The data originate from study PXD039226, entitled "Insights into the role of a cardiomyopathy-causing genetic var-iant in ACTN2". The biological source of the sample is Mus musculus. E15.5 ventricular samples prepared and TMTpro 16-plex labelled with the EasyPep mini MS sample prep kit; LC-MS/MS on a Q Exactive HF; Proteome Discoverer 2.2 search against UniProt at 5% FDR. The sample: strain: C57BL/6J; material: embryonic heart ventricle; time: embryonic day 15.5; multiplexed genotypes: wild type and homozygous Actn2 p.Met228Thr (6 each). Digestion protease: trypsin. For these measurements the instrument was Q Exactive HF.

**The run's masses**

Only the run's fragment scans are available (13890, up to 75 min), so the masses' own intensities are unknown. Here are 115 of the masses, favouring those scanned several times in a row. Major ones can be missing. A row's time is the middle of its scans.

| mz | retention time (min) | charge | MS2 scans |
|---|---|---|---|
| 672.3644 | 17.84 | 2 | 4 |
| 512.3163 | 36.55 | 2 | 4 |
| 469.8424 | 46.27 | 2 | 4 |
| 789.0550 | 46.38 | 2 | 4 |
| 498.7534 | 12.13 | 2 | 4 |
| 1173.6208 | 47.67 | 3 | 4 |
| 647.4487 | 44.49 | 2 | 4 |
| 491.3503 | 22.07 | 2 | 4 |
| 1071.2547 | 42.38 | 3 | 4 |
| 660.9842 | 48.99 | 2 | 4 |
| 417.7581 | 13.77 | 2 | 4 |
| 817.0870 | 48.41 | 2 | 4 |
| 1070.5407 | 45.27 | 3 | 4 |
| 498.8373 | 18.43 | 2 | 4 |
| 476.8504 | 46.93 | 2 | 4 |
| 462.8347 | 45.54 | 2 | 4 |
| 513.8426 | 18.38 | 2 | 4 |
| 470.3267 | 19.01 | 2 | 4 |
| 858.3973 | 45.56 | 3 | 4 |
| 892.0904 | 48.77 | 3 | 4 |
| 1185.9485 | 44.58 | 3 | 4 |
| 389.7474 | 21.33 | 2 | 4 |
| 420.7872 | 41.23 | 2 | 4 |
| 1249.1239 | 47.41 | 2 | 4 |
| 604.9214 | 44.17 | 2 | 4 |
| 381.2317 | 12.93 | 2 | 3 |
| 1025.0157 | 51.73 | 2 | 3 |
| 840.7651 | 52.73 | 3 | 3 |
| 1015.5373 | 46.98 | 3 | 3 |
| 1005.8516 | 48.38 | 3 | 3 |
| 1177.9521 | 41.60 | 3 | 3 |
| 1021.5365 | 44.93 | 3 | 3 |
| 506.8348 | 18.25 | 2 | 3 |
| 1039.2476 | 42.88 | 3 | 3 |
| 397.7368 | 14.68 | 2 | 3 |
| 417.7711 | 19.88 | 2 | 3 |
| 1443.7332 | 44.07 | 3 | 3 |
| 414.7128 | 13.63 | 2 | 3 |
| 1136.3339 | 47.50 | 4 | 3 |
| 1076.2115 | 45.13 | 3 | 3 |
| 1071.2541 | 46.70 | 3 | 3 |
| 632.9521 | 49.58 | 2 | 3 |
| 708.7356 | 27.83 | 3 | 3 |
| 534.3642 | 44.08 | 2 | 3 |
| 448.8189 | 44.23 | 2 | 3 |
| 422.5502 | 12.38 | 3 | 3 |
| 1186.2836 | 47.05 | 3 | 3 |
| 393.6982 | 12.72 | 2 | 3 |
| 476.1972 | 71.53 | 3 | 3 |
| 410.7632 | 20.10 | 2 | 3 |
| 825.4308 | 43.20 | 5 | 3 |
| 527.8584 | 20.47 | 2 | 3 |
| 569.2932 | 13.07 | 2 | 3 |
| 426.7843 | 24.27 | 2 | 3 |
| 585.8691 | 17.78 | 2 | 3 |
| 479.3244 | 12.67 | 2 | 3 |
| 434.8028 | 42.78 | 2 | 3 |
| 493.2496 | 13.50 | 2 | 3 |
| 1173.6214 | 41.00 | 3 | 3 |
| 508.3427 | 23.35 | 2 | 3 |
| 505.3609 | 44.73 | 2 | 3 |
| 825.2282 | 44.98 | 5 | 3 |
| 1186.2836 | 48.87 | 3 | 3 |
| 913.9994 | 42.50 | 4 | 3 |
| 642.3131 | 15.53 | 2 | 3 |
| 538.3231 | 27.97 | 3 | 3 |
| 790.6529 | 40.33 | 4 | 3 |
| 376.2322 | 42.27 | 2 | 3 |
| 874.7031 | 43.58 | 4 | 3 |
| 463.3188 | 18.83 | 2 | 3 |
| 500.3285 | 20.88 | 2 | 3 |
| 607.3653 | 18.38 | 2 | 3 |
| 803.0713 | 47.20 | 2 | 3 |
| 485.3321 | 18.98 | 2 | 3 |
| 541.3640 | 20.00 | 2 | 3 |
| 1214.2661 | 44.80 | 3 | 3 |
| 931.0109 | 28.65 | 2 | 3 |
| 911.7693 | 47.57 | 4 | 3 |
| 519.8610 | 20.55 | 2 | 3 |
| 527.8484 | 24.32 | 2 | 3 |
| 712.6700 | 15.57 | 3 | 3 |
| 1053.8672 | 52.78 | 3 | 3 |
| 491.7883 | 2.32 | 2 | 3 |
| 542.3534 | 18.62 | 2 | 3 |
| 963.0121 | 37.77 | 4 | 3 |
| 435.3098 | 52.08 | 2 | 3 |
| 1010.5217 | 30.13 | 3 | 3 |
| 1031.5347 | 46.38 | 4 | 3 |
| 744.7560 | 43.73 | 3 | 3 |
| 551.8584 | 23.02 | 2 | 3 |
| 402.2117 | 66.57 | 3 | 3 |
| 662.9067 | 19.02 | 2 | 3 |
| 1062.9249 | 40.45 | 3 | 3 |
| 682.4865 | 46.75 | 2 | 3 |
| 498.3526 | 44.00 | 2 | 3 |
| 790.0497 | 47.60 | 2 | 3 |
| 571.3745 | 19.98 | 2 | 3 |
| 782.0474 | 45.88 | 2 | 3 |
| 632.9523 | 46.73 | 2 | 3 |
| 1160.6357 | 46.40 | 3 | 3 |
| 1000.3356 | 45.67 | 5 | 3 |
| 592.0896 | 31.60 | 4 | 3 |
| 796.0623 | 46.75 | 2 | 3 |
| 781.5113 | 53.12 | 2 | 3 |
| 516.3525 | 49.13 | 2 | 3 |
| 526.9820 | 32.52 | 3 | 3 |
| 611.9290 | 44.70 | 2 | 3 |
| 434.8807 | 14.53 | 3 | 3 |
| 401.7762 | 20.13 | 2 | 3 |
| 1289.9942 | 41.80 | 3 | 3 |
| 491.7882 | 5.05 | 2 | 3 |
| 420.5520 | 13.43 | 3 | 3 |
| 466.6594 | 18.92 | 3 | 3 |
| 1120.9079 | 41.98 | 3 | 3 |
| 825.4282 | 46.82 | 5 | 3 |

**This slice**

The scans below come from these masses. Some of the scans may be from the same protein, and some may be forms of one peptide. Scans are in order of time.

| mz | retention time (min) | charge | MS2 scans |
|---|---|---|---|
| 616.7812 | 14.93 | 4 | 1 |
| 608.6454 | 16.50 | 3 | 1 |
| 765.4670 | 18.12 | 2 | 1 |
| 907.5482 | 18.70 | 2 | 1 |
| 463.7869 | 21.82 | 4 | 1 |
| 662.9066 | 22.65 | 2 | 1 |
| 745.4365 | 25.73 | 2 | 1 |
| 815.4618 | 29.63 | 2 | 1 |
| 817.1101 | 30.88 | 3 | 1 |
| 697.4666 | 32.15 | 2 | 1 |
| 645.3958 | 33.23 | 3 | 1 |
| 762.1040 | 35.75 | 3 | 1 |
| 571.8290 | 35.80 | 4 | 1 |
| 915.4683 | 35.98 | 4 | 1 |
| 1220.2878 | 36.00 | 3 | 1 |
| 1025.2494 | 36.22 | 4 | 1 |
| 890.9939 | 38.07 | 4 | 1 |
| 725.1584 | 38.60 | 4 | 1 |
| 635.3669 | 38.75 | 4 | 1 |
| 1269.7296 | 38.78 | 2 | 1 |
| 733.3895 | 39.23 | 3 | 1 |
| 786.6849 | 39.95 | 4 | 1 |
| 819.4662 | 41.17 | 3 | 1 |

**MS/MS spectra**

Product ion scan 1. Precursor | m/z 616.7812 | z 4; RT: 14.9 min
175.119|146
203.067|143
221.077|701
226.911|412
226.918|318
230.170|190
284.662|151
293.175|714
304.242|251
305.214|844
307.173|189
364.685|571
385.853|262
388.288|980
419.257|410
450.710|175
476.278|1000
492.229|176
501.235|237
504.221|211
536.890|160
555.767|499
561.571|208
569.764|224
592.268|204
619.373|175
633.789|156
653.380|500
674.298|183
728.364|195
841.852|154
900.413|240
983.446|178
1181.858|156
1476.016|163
Fragment matches:
b2	476.278
cleaved tag	305.214
y2	221.077
b4^2	364.685
y3	653.380
b1	419.257
b6	900.413
b7^2	501.235
b8^2	569.764
b11^3	504.221
b13^3	561.571
b4	728.364
b3^2	307.173
b7-H2O	983.446
b7-H2O^2	492.229
b6^2	450.710
int. GEK[TMTpro]	619.373
b9^2	633.789
b13^2	841.852
y2-H2O	203.067
Leading candidate: [TMTpro]-NGHDGDTHQEDDGEK[TMTpro]SD (prob. 0.99)
Source protein: TLE family member 5 (Tle5, P63002)

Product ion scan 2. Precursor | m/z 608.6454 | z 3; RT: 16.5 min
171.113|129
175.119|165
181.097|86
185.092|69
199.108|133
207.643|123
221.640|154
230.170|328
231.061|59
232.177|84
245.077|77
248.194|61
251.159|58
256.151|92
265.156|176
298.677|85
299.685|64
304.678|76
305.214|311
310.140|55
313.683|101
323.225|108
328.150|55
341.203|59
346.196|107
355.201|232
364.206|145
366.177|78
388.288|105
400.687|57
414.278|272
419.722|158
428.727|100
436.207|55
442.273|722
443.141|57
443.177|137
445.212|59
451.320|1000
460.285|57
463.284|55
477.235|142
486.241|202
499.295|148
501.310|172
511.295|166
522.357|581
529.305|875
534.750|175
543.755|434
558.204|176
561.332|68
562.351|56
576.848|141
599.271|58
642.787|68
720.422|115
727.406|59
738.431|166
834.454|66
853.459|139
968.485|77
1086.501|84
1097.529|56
Fragment matches:
y1	451.320
b2	529.305
b1	442.273
y2	522.357
b7^2	543.755
cleaved tag	305.214
a1	414.278
b4-H2O^2	355.201
b6^2	486.241
b2^2	265.156
int. PTEDD	558.204
b7-H2O^2	534.750
a2	501.310
y4	738.431
b2-H2O	511.295
b5-H2O^2	419.722
b1^2	221.640
b4^2	364.206
b6-H2O^2	477.235
y5	853.459
int. PTED	443.177
int. PT	199.108
int. PT-CO	171.113
y4-H2O	720.422
b3^2	313.683
b5^2	428.727
b2-H2O^2	256.151
int. PT-H2O	181.097
b7	1086.501
y6	968.485
int. ED	245.077
b3-H2O^2	304.678
int. SP	185.092
b9-H2O^2	642.787
b4	727.406
int. DD	231.061
b8-H2O^2	599.271
y7	1097.529
int. PTE	328.150
int. PTE-H2O	310.140
Leading candidate: [TMTpro]-HSPTEDDESAK[TMTpro] (prob. 0.99)
Source protein: Microtubule-associated protein 1B (Map1b, P14873)

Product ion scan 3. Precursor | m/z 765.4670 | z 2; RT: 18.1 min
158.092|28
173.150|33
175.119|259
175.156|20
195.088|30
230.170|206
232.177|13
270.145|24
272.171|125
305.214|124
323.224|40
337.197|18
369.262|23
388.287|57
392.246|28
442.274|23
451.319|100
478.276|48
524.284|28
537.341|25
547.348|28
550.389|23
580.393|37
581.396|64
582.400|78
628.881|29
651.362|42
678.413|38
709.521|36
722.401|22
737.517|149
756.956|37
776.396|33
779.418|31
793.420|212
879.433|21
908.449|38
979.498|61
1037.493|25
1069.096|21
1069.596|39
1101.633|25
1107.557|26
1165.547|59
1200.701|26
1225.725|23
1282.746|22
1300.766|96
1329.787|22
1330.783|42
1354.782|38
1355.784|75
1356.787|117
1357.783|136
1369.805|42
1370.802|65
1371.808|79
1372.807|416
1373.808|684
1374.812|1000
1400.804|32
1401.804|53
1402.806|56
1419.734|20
Fragment matches:
y1	175.119
y7	793.420
b1	737.517
cleaved tag	305.214
b7^2	678.413
precursor-NH3^2	756.956
a1	709.521
y7-NH3	776.396
b6^2	628.881
b5^2	547.348
y1-NH3	158.092
y4	524.284
Leading candidate: [TMTpro]-K[TMTpro]PATSYVR (prob. 0.99)
Source protein: Large ribosomal subunit protein eL28 (Rpl28, P41105)

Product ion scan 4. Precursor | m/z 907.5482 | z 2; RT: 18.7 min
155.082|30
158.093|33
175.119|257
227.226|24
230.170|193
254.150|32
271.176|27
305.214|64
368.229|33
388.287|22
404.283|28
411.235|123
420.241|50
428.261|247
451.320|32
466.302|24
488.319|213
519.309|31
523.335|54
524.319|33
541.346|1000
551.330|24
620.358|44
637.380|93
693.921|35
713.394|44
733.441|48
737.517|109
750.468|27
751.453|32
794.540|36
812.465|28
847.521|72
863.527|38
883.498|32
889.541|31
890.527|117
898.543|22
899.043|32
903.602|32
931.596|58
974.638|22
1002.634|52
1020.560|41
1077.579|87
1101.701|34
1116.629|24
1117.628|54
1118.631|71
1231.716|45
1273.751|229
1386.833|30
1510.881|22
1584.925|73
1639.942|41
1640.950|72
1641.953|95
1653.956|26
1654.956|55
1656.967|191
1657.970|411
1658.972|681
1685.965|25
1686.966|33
Fragment matches:
y5	541.346
y1	175.119
y4	428.261
b7	1273.751
y4-NH3	411.235
b1	737.517
b7^2	637.380
y11	1077.579
cleaved tag	305.214
b3	931.596
b4	1002.634
b9-H2O^2	733.441
y7	713.394
y10	1020.560
b2	794.540
b8^2	693.921
b5	1101.701
y5-NH3	524.319
y1-NH3	158.093
int. PGV	254.150
y9	883.498
a3	903.602
precursor-NH3^2	899.043
int. PG	155.082
b8	1386.833
y8	812.465
a4	974.638
precursor-H2O^2	898.543
Leading candidate: [TMTpro]-K[TMTpro]GHAVGDIPGVR (prob. 0.99)
Source protein: Small ribosomal subunit protein uS12 (Rps23, P62267)

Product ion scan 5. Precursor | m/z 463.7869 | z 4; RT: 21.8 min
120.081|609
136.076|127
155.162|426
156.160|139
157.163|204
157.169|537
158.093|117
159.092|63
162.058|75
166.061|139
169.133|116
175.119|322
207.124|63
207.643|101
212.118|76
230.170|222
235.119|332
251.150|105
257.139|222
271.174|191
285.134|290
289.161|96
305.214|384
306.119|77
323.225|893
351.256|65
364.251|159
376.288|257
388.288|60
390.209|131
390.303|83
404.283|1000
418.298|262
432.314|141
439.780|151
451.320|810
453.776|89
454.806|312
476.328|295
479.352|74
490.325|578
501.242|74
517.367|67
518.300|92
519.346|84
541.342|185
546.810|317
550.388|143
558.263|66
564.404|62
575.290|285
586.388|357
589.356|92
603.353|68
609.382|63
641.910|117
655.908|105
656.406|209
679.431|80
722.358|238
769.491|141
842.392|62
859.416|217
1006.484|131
Fragment matches:
y1	451.320
cleaved tag	305.214
b7^2	546.810
b1	418.298
b3	656.406
y2	550.388
b4	769.491
b6^2	518.300
b5^2	453.776
b2	519.346
a1	390.303
b8^2	603.353
Leading candidate: [TMTpro]-LTHLHEGLPVK[TMTpro] (prob. 0.99)
Source protein: Procollagen-lysine,2-oxoglutarate 5-dioxygenase 2 (Plod2, Q9R0B9)

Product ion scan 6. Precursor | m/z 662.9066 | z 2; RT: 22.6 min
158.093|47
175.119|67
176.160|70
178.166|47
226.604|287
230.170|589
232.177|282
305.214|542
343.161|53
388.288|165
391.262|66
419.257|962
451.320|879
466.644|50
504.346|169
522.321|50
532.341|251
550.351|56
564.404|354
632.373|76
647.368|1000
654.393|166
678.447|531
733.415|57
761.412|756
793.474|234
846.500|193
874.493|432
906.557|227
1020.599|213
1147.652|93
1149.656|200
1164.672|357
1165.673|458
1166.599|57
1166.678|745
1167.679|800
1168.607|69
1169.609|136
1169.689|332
Fragment matches:
b3	647.368
b1	419.257
y1	451.320
b5	761.412
cleaved tag	305.214
y4	678.447
b6	874.493
y2	564.404
b2	532.341
y5	793.474
y6	906.557
a6	846.500
a2	504.346
precursor-NH3^2	654.393
a1	391.262
a5	733.415
int. LDGG	343.161
Leading candidate: [TMTpro]-NLDGGLK[TMTpro] (prob. 0.60) / [TMTpro]-NLGDGLK[TMTpro] (prob. 0.15)

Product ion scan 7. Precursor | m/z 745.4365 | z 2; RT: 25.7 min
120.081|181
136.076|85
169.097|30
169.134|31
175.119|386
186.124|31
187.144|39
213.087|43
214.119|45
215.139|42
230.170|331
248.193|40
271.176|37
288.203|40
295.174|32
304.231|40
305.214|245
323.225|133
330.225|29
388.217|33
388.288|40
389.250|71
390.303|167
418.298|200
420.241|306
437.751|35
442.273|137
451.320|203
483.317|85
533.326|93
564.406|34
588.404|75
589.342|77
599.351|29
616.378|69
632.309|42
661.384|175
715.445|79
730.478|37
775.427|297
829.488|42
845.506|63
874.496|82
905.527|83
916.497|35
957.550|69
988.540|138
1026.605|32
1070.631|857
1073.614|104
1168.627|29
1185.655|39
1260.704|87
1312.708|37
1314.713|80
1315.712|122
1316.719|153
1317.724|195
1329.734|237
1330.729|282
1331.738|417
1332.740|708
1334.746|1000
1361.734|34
Fragment matches:
y9	1070.631
y1	175.119
b1	420.241
b4	775.427
cleaved tag	305.214
b3	661.384
b6	988.540
b2	533.326
b5	874.496
y6	715.445
y3	389.250
y5	616.378
y8	957.550
y7	829.488
y2	288.203
y2-NH3	271.176
y5-NH3	599.351
Leading candidate: [TMTpro]-DLQNVNITLR (prob. 0.99)
Source protein: Prohibitin 1 (Phb1, P67778)

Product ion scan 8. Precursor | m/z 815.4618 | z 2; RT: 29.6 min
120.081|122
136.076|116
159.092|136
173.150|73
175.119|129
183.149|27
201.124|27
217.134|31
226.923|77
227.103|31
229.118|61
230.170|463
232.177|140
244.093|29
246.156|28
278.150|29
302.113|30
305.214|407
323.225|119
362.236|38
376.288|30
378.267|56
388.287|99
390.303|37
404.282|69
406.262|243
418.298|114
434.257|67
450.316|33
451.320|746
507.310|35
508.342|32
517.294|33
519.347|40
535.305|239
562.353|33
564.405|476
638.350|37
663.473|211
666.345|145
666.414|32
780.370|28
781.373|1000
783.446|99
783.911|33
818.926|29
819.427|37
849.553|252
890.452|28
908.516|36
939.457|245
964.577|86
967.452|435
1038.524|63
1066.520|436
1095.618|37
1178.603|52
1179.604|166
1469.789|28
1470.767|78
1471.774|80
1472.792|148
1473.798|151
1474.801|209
Fragment matches:
b4	781.373
y1	451.320
y2	564.405
b6	1066.520
b5	967.452
cleaved tag	305.214
y4	849.553
a5	939.457
b1	406.262
b2	535.305
y3	663.473
b7	1179.604
b3	666.345
Imm-W	159.092
y5	964.577
a6	1038.524
a1	378.267
y6	1095.618
a3	638.350
a2	507.310
b2-H2O	517.294
int. DW	302.113
Leading candidate: [TMTpro]-TEMDWVLK[TMTpro] (prob. 0.99)
Source protein: Heterogeneous nuclear ribonucleoprotein F (Hnrnpf, Q9Z2X1)

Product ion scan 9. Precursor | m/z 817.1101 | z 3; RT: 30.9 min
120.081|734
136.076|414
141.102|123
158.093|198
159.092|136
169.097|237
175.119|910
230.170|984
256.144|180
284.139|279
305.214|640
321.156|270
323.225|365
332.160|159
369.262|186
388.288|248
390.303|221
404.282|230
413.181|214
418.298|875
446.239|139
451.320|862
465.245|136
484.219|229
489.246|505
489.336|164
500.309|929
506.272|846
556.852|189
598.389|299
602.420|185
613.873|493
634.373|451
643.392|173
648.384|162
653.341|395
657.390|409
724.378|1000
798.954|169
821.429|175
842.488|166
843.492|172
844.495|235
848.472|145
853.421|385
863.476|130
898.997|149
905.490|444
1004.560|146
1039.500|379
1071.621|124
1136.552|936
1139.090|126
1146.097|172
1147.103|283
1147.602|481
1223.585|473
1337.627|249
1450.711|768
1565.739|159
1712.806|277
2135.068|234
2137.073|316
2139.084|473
Fragment matches:
y6	724.378
y9	1136.552
b3^2	500.309
y1	175.119
y4	506.272
y12	1450.711
Imm-F	120.081
cleaved tag	305.214
y4-NH3	489.246
b5^2	613.873
y10	1223.585
Imm-Y	136.076
b6^2	657.390
y5	653.341
y7	853.421
y8	1039.500
int. PW	284.139
y14	1712.806
y2-NH3	321.156
y11	1337.627
int. PA	169.097
int. PWEA	484.219
int. PWE	413.181
y1-NH3	158.093
b4^2	556.852
b1^2	369.262
int. PW-CO	256.144
b8^2	798.954
b6-H2O^2	648.384
int. PAY	332.160
y13	1565.739
b10^2	898.997
Imm-W	159.092
b9^2	863.476
int. PA-CO	141.102
Leading candidate: [TMTpro]-K[TMTpro]FDLNSPWEAFPAYR (prob. 0.99)
Source protein: NADH dehydrogenase [ubiquinone] iron-sulfur protein 3, mitochondrial (Ndufs3, Q9DCT2)

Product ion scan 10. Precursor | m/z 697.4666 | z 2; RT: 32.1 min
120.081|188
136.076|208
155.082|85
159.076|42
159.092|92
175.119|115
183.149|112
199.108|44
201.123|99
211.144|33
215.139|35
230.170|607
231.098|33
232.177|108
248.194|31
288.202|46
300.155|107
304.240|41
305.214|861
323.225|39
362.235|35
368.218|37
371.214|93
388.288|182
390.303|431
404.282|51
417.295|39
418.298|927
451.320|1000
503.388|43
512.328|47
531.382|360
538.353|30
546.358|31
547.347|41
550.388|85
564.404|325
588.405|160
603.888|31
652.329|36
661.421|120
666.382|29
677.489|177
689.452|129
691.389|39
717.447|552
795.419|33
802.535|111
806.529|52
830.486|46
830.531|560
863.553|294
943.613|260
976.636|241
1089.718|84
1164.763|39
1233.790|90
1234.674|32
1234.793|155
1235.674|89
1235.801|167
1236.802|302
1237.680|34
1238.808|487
Fragment matches:
y1	451.320
b1	418.298
cleaved tag	305.214
b5	830.531
b4	717.447
a1	390.303
b2	531.382
y2	564.404
y5	863.553
b6	943.613
y6	976.636
y3	677.489
b3	588.405
a4	689.452
a5	802.535
int. IGE	300.155
y4	806.529
a2	503.388
Leading candidate: [TMTpro]-IIGELLK[TMTpro] (prob. 0.98)
Source protein: T-complex protein 1 subunit zeta (Cct6a, P80317) (or a close relative)

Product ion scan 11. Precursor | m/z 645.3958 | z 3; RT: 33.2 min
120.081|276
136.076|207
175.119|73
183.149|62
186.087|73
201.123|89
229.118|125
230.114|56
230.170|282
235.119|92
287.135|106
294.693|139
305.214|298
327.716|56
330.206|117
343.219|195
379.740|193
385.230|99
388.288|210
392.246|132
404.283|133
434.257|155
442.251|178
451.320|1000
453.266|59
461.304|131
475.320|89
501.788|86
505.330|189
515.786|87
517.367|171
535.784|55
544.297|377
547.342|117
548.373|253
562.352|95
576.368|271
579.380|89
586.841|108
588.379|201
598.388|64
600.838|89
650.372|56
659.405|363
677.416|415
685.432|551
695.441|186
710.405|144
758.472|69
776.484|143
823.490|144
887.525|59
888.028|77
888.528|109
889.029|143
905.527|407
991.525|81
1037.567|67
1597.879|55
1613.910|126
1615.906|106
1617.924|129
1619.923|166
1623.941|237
Fragment matches:
y1	451.320
cleaved tag	305.214
Imm-F	120.081
Imm-Y	136.076
y3	695.441
b1	434.257
b3	710.405
b4	823.490
b2	547.342
y2	598.388
Leading candidate: [TMTpro]-ELYLLFRPFK[TMTpro] (prob. 0.99)
Source protein: RNA-binding protein with multiple splicing (Rbpms, Q9WVB0) (or a close relative)

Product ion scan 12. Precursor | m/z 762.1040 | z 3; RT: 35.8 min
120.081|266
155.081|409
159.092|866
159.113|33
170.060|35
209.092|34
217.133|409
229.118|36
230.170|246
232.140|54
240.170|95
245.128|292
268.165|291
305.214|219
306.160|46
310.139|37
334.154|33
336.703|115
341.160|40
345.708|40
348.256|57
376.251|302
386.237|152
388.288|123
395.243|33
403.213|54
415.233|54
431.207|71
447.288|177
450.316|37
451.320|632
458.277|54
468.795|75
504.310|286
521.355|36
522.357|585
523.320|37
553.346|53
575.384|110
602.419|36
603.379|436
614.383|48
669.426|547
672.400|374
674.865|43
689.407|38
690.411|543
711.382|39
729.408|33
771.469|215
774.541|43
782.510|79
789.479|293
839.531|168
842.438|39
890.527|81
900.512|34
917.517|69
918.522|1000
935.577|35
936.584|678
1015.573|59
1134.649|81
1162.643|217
Fragment matches:
b7	918.522
Imm-W	159.092
y6	936.584
y1	451.320
y2	522.357
y3	669.426
b5	690.411
b4	603.379
int. PG	155.081
int. PF-CO	217.133
b5-H2O	672.400
b1	376.251
b6	789.479
int. PF	245.128
int. PGL	268.165
b3	504.310
Imm-F	120.081
cleaved tag	305.214
b9	1162.643
b6-H2O	771.469
b2	447.288
y5	839.531
a4	575.384
a7	890.527
a9	1134.649
y4	782.510
y6^2	468.795
int. PFW	431.207
b8	1015.573
a1	348.256
int. PGLF	415.233
int. FW-CO	306.160
int. WPG	341.160
int. VE	229.118
b7-H2O	900.512
int. FW	334.154
Leading candidate: [TMTpro]-AAGVSVEPFWPGLFAK[TMTpro] (prob. 0.99)
Source protein: Large ribosomal subunit protein P1 (Rplp1, P47955)

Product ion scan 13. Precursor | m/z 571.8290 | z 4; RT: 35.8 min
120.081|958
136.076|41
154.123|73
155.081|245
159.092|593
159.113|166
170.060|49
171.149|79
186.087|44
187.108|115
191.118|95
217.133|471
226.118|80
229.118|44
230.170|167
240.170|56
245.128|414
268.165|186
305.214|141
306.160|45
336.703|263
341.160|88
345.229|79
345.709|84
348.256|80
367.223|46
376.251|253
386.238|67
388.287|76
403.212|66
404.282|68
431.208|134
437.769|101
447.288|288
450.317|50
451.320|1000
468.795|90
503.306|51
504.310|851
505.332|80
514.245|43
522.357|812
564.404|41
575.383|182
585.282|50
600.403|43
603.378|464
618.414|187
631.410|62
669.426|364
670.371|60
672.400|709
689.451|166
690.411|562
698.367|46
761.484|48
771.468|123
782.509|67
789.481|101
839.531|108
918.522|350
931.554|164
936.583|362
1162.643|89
The same neutral mass as scan 12, at another charge and at about the same time. Shared peaks include that scan's b9, y1, y2, y3, y4, y5, y6 and y6^2.
Fragment matches:
y1	451.320
Imm-F	120.081
b3	504.310
y2	522.357
b5-H2O	672.400
Imm-W	159.092
b5	690.411
int. PF-CO	217.133
b4	603.378
int. PF	245.128
y3	669.426
y6	936.583
b7	918.522
b2	447.288
b1	376.251
int. PG	155.081
int. PGL	268.165
a4	575.383
int. VS-CO	159.113
cleaved tag	305.214
int. PFW	431.208
b6-H2O	771.468
int. VS	187.108
y5	839.531
b6	789.481
y6^2	468.795
b9	1162.643
int. WPG	341.160
a1	348.256
y2-NH3	505.332
y4	782.509
int. PFWPG	585.282
a6	761.484
int. PFWPGL	698.367
int. VE	229.118
Leading candidate: [TMTpro]-AAGVSVEPFWPGLFAK[TMTpro] (prob. 0.99)
Source protein: Large ribosomal subunit protein P1 (Rplp1, P47955)

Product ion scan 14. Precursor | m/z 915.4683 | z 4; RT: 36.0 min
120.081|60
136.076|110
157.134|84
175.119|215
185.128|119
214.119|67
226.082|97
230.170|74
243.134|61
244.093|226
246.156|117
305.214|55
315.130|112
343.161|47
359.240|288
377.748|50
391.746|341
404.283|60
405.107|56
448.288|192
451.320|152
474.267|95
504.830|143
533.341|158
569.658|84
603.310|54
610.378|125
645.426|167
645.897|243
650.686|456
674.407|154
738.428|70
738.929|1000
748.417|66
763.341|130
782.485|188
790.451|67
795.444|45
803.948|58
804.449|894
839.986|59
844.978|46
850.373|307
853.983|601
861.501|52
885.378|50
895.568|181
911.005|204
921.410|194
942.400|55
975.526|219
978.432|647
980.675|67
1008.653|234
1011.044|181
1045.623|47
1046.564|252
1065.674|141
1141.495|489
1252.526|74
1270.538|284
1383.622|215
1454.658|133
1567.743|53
Fragment matches:
b13^2	738.929
b14^2	804.449
y9	978.432
b15^2	853.983
y10	1141.495
b5^2	391.746
y7	850.373
y3	359.240
y11	1270.538
b19^2	1046.564
b11^2	645.897
b7	1008.653
int. NE	244.093
b17^2	975.526
y1	175.119
y12	1383.622
b16^2	911.005
y8	921.410
b6^2	448.288
b5	782.485
b6	895.568
b18^2	1011.044
b4	645.426
b8^2	533.341
b12^2	674.407
b7^2	504.830
b8	1065.674
y13	1454.658
y6	763.341
b10^2	610.378
int. AL	185.128
y2	246.156
int. NEA	315.130
Imm-Y	136.076
int. NE-H2O	226.082
y4	474.267
int. AL-CO	157.134
y11-H2O	1252.526
int. VN	214.119
int. LE	243.134
b1	404.283
int. C[Carbamidomethyl]ED	405.107
cleaved tag	305.214
y5	603.310
y14	1567.743
int. VNE	343.161
b15-H2O^2	844.978
b14-H2O^2	795.444
Leading candidate: [TMTpro]-VLGAHILGPGAGEMVNEAALALEYGASC[Carbamidomethyl]EDIAR (prob. 0.99)
Source protein: Dihydrolipoyl dehydrogenase, mitochondrial (Dld, O08749)

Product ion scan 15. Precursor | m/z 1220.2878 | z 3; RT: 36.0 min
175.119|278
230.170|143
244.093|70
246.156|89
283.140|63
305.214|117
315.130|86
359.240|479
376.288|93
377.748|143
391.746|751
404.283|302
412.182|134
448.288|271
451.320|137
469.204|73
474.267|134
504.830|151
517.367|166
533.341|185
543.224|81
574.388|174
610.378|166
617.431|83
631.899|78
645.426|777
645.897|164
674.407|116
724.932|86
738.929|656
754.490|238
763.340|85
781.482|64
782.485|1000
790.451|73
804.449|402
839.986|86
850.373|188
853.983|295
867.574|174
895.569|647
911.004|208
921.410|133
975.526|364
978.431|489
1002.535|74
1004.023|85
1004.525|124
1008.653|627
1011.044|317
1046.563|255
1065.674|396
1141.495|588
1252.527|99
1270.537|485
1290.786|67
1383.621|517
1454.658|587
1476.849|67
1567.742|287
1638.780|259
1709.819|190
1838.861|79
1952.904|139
The same neutral mass as scan 14, in a different charge state and at about the same time. The peaks in common include that scan's y7, y8, y9, y10, y11, y12, y13 and y14.
Fragment matches:
b5	782.485
b4	645.426
b5^2	391.746
b13^2	738.929
b6	895.569
b7	1008.653
y10	1141.495
y13	1454.658
y12	1383.621
y9	978.431
y11	1270.537
y3	359.240
b14^2	804.449
b8	1065.674
b17^2	975.526
b18^2	1011.044
b1	404.283
b15^2	853.983
y14	1567.742
y1	175.119
b6^2	448.288
y15	1638.780
b19^2	1046.563
a5	754.490
b16^2	911.004
y16	1709.819
y7	850.373
b8^2	533.341
b3	574.388
a6	867.574
b2	517.367
b10^2	610.378
b11^2	645.897
b7^2	504.830
y18	1952.904
int. PGAGE	412.182
y4	474.267
y8	921.410
cleaved tag	305.214
b12^2	674.407
y11-H2O	1252.527
a1	376.288
y2	246.156
int. NEA	315.130
y6	763.340
a4	617.431
int. PGAGEM	543.224
y17	1838.861
b18-NH3^2	1002.535
int. NE	244.093
b13	1476.849
b11	1290.786
int. GPGA	283.140
Leading candidate: [TMTpro]-VLGAHILGPGAGEMVNEAALALEYGASC[Carbamidomethyl]EDIAR (prob. 0.99)
Source protein: Dihydrolipoyl dehydrogenase, mitochondrial (Dld, O08749)

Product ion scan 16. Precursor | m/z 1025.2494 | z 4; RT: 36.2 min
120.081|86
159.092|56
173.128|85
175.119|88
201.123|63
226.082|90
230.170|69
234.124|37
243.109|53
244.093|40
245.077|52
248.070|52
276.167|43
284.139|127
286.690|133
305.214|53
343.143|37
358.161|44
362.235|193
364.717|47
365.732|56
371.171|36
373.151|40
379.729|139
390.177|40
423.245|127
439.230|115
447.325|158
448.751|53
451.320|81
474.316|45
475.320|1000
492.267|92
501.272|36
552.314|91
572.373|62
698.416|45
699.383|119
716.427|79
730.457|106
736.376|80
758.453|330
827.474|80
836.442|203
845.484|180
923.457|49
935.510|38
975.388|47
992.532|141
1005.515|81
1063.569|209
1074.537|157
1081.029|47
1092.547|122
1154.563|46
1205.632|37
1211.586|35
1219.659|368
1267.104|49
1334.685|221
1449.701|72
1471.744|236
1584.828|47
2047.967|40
Fragment matches:
b2	475.320
y11	1219.659
b4	758.453
y13	1471.744
b9	1334.685
y9	1063.569
y6	836.442
b1	362.235
b5	845.484
a2	447.325
b7-H2O	1074.537
y8	992.532
int. PW	284.139
b7	1092.547
y5	699.383
y3	439.230
a4	730.457
y4	552.314
y1	175.119
Imm-F	120.081
int. SI-CO	173.128
b6	1005.515
y13^2	736.376
b5-H2O	827.474
b10	1449.701
int. SI	201.123
b3	572.373
Imm-W	159.092
cleaved tag	305.214
int. QN	243.109
int. SC[Carbamidomethyl]	248.070
int. ED	245.077
y22-NH3^2	1267.104
y16^2	923.457
y19^2	1081.029
y14	1584.828
y20^2	1154.563
int. IED	358.161
y2	276.167
y18	2047.967
int. QNF	390.177
y7	935.510
b8	1205.632
int. PWS	371.171
y21^2	1211.586
Leading candidate: [TMTpro]-GLPWSC[Carbamidomethyl]SIEDVQNFLSDC[Carbamidomethyl]TIHDGVAGVHFIYTR (prob. 0.99)
Source protein: Heterogeneous nuclear ribonucleoprotein F (Hnrnpf, Q9Z2X1)

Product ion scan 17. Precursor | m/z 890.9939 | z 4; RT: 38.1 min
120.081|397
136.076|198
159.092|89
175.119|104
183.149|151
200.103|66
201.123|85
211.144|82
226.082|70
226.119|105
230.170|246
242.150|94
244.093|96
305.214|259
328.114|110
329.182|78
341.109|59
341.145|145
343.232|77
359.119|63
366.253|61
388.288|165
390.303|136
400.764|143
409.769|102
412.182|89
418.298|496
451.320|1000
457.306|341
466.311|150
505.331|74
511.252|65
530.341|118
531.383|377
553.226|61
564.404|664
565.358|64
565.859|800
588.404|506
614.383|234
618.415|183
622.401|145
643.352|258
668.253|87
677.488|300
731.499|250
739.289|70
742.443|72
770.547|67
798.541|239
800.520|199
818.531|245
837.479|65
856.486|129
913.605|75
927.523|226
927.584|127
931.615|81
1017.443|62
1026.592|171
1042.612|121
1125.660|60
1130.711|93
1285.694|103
Fragment matches:
y1	451.320
y2	564.404
b3	588.404
b1	418.298
Imm-F	120.081
b2	531.383
y3	677.488
cleaved tag	305.214
b5	798.541
a1	390.303
b6	927.584
b7	1042.612
b9	1285.694
a5	770.547
y7-NH3^2	565.358
int. EDN	359.119
int. EDN-H2O	341.109
Leading candidate: [TMTpro]-IIGPLEDNELFNQDDFHLLENIILK[TMTpro] (prob. 0.90)
Source protein: UDP-glucose:glycoprotein glucosyltransferase 1 (Uggt1, Q6P5E4)

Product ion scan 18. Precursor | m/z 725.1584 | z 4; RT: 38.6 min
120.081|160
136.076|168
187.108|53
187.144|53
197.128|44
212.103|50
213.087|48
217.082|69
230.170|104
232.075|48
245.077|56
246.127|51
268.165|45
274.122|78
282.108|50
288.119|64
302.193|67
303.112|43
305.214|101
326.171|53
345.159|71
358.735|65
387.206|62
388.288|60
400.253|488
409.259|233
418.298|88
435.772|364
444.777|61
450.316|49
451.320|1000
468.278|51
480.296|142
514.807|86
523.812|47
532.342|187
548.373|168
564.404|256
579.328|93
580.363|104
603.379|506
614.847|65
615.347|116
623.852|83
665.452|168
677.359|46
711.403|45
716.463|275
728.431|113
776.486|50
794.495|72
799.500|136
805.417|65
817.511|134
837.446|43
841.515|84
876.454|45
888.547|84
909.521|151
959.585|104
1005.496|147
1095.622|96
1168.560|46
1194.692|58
Fragment matches:
y1	451.320
b3	603.379
b4	716.463
y2	564.404
b2	532.342
y3	665.452
y5	909.521
b5-H2O	799.500
b5	817.511
b7	959.585
cleaved tag	305.214
y7	1095.622
b1	418.298
b6	888.547
int. C[Carbamidomethyl]L	274.122
y4	794.495
int. AC[Carbamidomethyl]L	345.159
int. SE	217.082
int. ASE	288.119
int. C[Carbamidomethyl]LI	387.206
y8	1194.692
int. DE	245.077
int. VS	187.108
int. C[Carbamidomethyl]L-CO	246.127
y4-H2O	776.486
int. AC[Carbamidomethyl]	232.075
int. AAC[Carbamidomethyl]	303.112
Leading candidate: [TMTpro]-INALTAASEAAC[Carbamidomethyl]LIVSVDETIK[TMTpro] (prob. 0.99)
Source protein: T-complex protein 1 subunit eta (Cct7, P80313)
Apparently also in the isolation window: [TMTpro]-WGEAGAEYVVESTGVFTTMEK[TMTpro] (4+, m/z 725.62): y2 580.363, b3 677.359, y3 711.403, b5 805.417, b6 876.454, b7 1005.496, b8 1168.560

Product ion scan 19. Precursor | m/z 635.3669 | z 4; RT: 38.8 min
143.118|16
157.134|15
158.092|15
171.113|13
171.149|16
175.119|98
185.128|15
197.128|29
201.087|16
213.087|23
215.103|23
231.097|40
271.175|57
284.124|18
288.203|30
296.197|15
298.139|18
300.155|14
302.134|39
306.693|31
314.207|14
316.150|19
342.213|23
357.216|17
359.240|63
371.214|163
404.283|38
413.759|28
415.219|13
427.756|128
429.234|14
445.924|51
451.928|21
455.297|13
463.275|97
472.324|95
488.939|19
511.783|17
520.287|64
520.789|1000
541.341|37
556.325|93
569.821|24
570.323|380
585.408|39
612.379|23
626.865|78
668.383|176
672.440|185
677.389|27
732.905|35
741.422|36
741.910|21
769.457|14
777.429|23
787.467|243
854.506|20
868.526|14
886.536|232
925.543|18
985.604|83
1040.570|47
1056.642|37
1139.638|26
Fragment matches:
b7^2	520.789
b8^2	570.323
y7	787.467
y8	886.536
y6	672.440
b10-H2O^2	668.383
b4^2	371.214
b5^2	427.756
y1	175.119
b6^2	463.275
y4	472.324
y9	985.604
b9^2	626.865
y3	359.240
b2^2	271.175
b7	1040.570
int. TE	231.097
int. TEA	302.134
y5	585.408
b1	404.283
b2	541.341
y10	1056.642
b4	741.422
b11-H2O^2	732.905
b3^2	306.693
y2	288.203
b10^2	677.389
b8	1139.638
b3	612.379
int. TE-H2O	213.087
y3-NH3	342.213
b12^2	777.429
int. DV	215.103
b11^2	741.910
b5	854.506
int. DSI	316.150
int. DSI-H2O	298.139
b6	925.543
int. TEA-H2O	284.124
b7-H2O^2	511.783
int. AV-CO	143.118
int. AE	201.087
int. LA-CO	157.134
y1-NH3	158.092
int. VLT-H2O	296.197
int. LA	185.128
y7-H2O	769.457
int. VLT	314.207
int. LAD	300.155
y8-H2O	868.526
int. DVLT	429.234
y4-NH3	455.297
int. AV	171.113
int. LTEA	415.219
Leading candidate: [TMTpro]-VHAELADVLTEAVVDSILAIR (prob. 0.99)
Source protein: T-complex protein 1 subunit zeta (Cct6a, P80317)

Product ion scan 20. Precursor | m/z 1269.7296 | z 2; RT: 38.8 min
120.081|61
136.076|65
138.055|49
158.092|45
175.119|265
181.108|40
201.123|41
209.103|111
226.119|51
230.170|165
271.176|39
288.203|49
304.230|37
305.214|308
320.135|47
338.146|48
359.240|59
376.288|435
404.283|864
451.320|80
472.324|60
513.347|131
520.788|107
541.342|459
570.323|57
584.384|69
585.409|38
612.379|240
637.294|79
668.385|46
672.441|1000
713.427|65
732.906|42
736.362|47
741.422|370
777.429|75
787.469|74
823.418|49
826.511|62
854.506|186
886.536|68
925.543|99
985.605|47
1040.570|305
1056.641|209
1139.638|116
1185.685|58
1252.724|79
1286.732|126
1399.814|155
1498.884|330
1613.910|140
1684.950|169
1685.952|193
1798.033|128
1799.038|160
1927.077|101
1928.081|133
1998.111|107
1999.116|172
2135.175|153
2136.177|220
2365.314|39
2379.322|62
Same neutral mass as scan 19, in a different charge state and at about the same time. Recurring here: that scan's y3, y4, y5, y6, y7, y8, y9 and y10.
Fragment matches:
y6	672.441
b1	404.283
b2	541.342
a1	376.288
b4	741.422
y14	1498.884
cleaved tag	305.214
b7	1040.570
y1	175.119
b3	612.379
y20 isotope	2136.177
y10	1056.641
y16 isotope	1685.952
b5	854.506
y19 isotope	1999.116
y16	1684.950
y17 isotope	1799.038
y13	1399.814
y20	2135.175
y15	1613.910
y18 isotope	1928.081
a2	513.347
y17	1798.033
y12	1286.732
b8	1139.638
int. HA	209.103
y19	1998.111
y18	1927.077
b6	925.543
b9	1252.724
b12^2	777.429
y7	787.469
a3	584.384
y8	886.536
a4	713.427
a5	826.511
y4	472.324
y3	359.240
y11	1185.685
y2	288.203
int. HAE	338.146
y9	985.605
int. HAE-H2O	320.135
b10-H2O^2	668.385
y1-NH3	158.092
b11-H2O^2	732.906
int. SI	201.123
int. HA-CO	181.108
y2-NH3	271.176
y5	585.409
Leading candidate: [TMTpro]-VHAELADVLTEAVVDSILAIR (prob. 0.99)
Source protein: T-complex protein 1 subunit zeta (Cct6a, P80317)

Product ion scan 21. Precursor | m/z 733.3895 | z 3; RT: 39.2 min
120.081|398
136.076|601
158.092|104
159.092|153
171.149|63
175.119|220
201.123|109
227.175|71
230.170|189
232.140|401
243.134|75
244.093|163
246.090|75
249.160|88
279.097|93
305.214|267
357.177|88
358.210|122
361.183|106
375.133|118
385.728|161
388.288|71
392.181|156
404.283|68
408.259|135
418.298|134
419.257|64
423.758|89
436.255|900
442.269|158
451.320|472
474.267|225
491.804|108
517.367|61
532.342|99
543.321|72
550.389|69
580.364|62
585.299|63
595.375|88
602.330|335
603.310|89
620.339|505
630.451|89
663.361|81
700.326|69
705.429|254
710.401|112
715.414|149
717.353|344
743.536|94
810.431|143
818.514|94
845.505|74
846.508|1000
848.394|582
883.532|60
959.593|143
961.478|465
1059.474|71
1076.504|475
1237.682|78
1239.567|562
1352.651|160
Fragment matches:
b5	846.508
b1	436.255
Imm-Y	136.076
y7	848.394
y10	1239.567
b3	620.339
y9	1076.504
y8	961.478
y2	232.140
y6	717.353
b3-H2O	602.330
cleaved tag	305.214
y4	474.267
y1	175.119
int. NE	244.093
y11	1352.651
int. IYD	392.181
b4-H2O	715.414
b6	959.593
a1	408.259
int. MNE	375.133
int. SL	201.123
y3	361.183
y1-NH3	158.092
a5	818.514
int. YD	279.097
y5	603.310
int. NEL	357.177
b8	1237.682
int. EL	243.134
int. MN	246.090
int. LI	227.175
y9-NH3	1059.474
y6-NH3	700.326
y5-H2O	585.299
Leading candidate: [TMTpro]-MPSLIIYDIMNELEGR (prob. 0.99)
Source protein: Small ribosomal subunit protein mS39 (Ptcd3, Q14C51)

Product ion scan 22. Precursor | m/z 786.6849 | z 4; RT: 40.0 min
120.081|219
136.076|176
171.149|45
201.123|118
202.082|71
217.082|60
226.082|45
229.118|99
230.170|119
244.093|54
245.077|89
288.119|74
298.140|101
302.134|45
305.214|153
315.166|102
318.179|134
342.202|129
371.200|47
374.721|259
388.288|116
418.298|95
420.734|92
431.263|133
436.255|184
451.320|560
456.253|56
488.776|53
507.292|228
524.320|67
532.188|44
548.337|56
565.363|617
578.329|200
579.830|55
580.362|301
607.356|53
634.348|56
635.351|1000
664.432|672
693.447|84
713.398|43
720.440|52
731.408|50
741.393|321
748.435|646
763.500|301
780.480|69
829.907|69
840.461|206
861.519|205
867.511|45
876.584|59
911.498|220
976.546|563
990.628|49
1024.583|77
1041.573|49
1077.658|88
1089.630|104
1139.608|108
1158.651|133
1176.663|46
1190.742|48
Fragment matches:
b3	635.351
y3	664.432
b4	748.435
y2	565.363
b6	976.546
y1	451.320
y4	763.500
b2	507.292
Imm-F	120.081
b5	861.519
b1	436.255
cleaved tag	305.214
b8-H2O	1158.651
int. LLD	342.202
int. LS	201.123
b7	1089.630
int. LSN	315.166
int. LD	229.118
int. DE	245.077
y7	1077.658
int. SEA	288.119
int. SN	202.082
int. ES	217.082
y5	876.584
y2-NH3	548.337
a3	607.356
a4	720.440
b4-NH3	731.408
y6	990.628
y8	1190.742
b8	1176.663
int. SVD	302.134
Leading candidate: [TMTpro]-MAQLLDLSVDESEAFLSNLVVNK[TMTpro] (prob. 0.99)
Source protein: 26S proteasome non-ATPase regulatory subunit 12 (Psmd12, Q9D8W5)

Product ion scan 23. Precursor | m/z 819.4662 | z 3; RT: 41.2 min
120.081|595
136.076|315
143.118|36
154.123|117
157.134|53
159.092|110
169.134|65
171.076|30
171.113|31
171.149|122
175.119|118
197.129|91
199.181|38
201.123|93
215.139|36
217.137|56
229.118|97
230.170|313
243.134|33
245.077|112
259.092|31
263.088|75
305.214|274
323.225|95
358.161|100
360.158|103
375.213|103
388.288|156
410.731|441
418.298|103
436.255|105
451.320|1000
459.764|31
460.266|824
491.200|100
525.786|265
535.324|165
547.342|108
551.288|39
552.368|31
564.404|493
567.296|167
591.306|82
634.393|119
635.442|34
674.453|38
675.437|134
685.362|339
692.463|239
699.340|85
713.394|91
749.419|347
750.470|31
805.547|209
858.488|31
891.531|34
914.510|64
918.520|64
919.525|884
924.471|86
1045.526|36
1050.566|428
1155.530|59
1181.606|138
Fragment matches:
y1	451.320
b6	919.525
y2	564.404
b7	1050.566
b4	749.419
cleaved tag	305.214
y3	692.463
y4	805.547
b2	535.324
b8	1181.606
y3-NH3	675.437
b3	634.393
b1	436.255
int. MLD	360.158
int. LDE	358.161
int. MMLD	491.200
y3-H2O	674.453
a6	891.531
Leading candidate: [TMTpro]-MVVDAVMMLDELLQLK[TMTpro] (prob. 0.99)
Source protein: T-complex protein 1 subunit eta (Cct7, P80313)

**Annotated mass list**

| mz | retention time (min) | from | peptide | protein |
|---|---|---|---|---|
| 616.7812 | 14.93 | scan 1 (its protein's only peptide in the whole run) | [TMTpro]-NGHDGDTHQEDDGEK[TMTpro]SD | Tle5 (rests on one peptide) |
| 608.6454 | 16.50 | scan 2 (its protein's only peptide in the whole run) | [TMTpro]-HSPTEDDESAK[TMTpro] | Map1b (rests on one peptide) |
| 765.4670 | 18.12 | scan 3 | [TMTpro]-K[TMTpro]PATSYVR | Rpl28 |
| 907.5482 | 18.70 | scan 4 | [TMTpro]-K[TMTpro]GHAVGDIPGVR | Rps23 |
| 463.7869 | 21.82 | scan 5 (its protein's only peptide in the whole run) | [TMTpro]-LTHLHEGLPVK[TMTpro] | Plod2 (rests on one peptide) |
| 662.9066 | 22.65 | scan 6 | [TMTpro]-NLDGGLK[TMTpro] (uncertain) | - |
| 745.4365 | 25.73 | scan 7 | [TMTpro]-DLQNVNITLR | Phb1 |
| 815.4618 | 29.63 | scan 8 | [TMTpro]-TEMDWVLK[TMTpro] | Hnrnpf |
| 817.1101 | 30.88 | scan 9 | [TMTpro]-K[TMTpro]FDLNSPWEAFPAYR | Ndufs3 |
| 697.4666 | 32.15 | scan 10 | [TMTpro]-IIGELLK[TMTpro] | Cct6a (or a close relative) |
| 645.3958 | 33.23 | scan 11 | [TMTpro]-ELYLLFRPFK[TMTpro] | Rbpms (or a close relative) |
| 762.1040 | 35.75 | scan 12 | [TMTpro]-AAGVSVEPFWPGLFAK[TMTpro] | Rplp1 |
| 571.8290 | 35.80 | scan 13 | [TMTpro]-AAGVSVEPFWPGLFAK[TMTpro] | Rplp1 |
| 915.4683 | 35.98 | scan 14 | [TMTpro]-VLGAHILGPGAGEMVNEAALALEYGASC[Carbamidomethyl]EDIAR | Dld |
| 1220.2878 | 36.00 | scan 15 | [TMTpro]-VLGAHILGPGAGEMVNEAALALEYGASC[Carbamidomethyl]EDIAR | Dld |
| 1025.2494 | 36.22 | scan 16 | [TMTpro]-GLPWSC[Carbamidomethyl]SIEDVQNFLSDC[Carbamidomethyl]TIHDGVAGVHFIYTR | Hnrnpf |
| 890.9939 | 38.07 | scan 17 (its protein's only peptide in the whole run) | [TMTpro]-IIGPLEDNELFNQDDFHLLENIILK[TMTpro] | Uggt1 (rests on one peptide) |
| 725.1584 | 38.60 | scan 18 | [TMTpro]-INALTAASEAAC[Carbamidomethyl]LIVSVDETIK[TMTpro] | Cct7 |
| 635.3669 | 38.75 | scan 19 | [TMTpro]-VHAELADVLTEAVVDSILAIR | Cct6a |
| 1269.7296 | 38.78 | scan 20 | [TMTpro]-VHAELADVLTEAVVDSILAIR | Cct6a |
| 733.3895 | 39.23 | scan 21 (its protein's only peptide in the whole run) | [TMTpro]-MPSLIIYDIMNELEGR | Ptcd3 (rests on one peptide) |
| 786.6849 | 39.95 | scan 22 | [TMTpro]-MAQLLDLSVDESEAFLSNLVVNK[TMTpro] | Psmd12 |
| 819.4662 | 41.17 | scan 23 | [TMTpro]-MVVDAVMMLDELLQLK[TMTpro] | Cct7 |

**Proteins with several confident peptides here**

- Scans 8 and 16: 2 peptides of Heterogeneous nuclear ribonucleoprotein F (Hnrnpf, Q9Z2X1). These scans cover residues 17-49 and 91-98 of its 415 residues.
- Scans 10, 19 and 20: 2 peptides of T-complex protein 1 subunit zeta (Cct6a, P80317). These scans cover residues 98-104 and 160-180 of its 531 residues. 1 of the peptides could also come from a close relative.
- Scans 18 and 23: 2 peptides of T-complex protein 1 subunit eta (Cct7, P80313). These scans cover residues 178-193 and 500-521 of its 544 residues.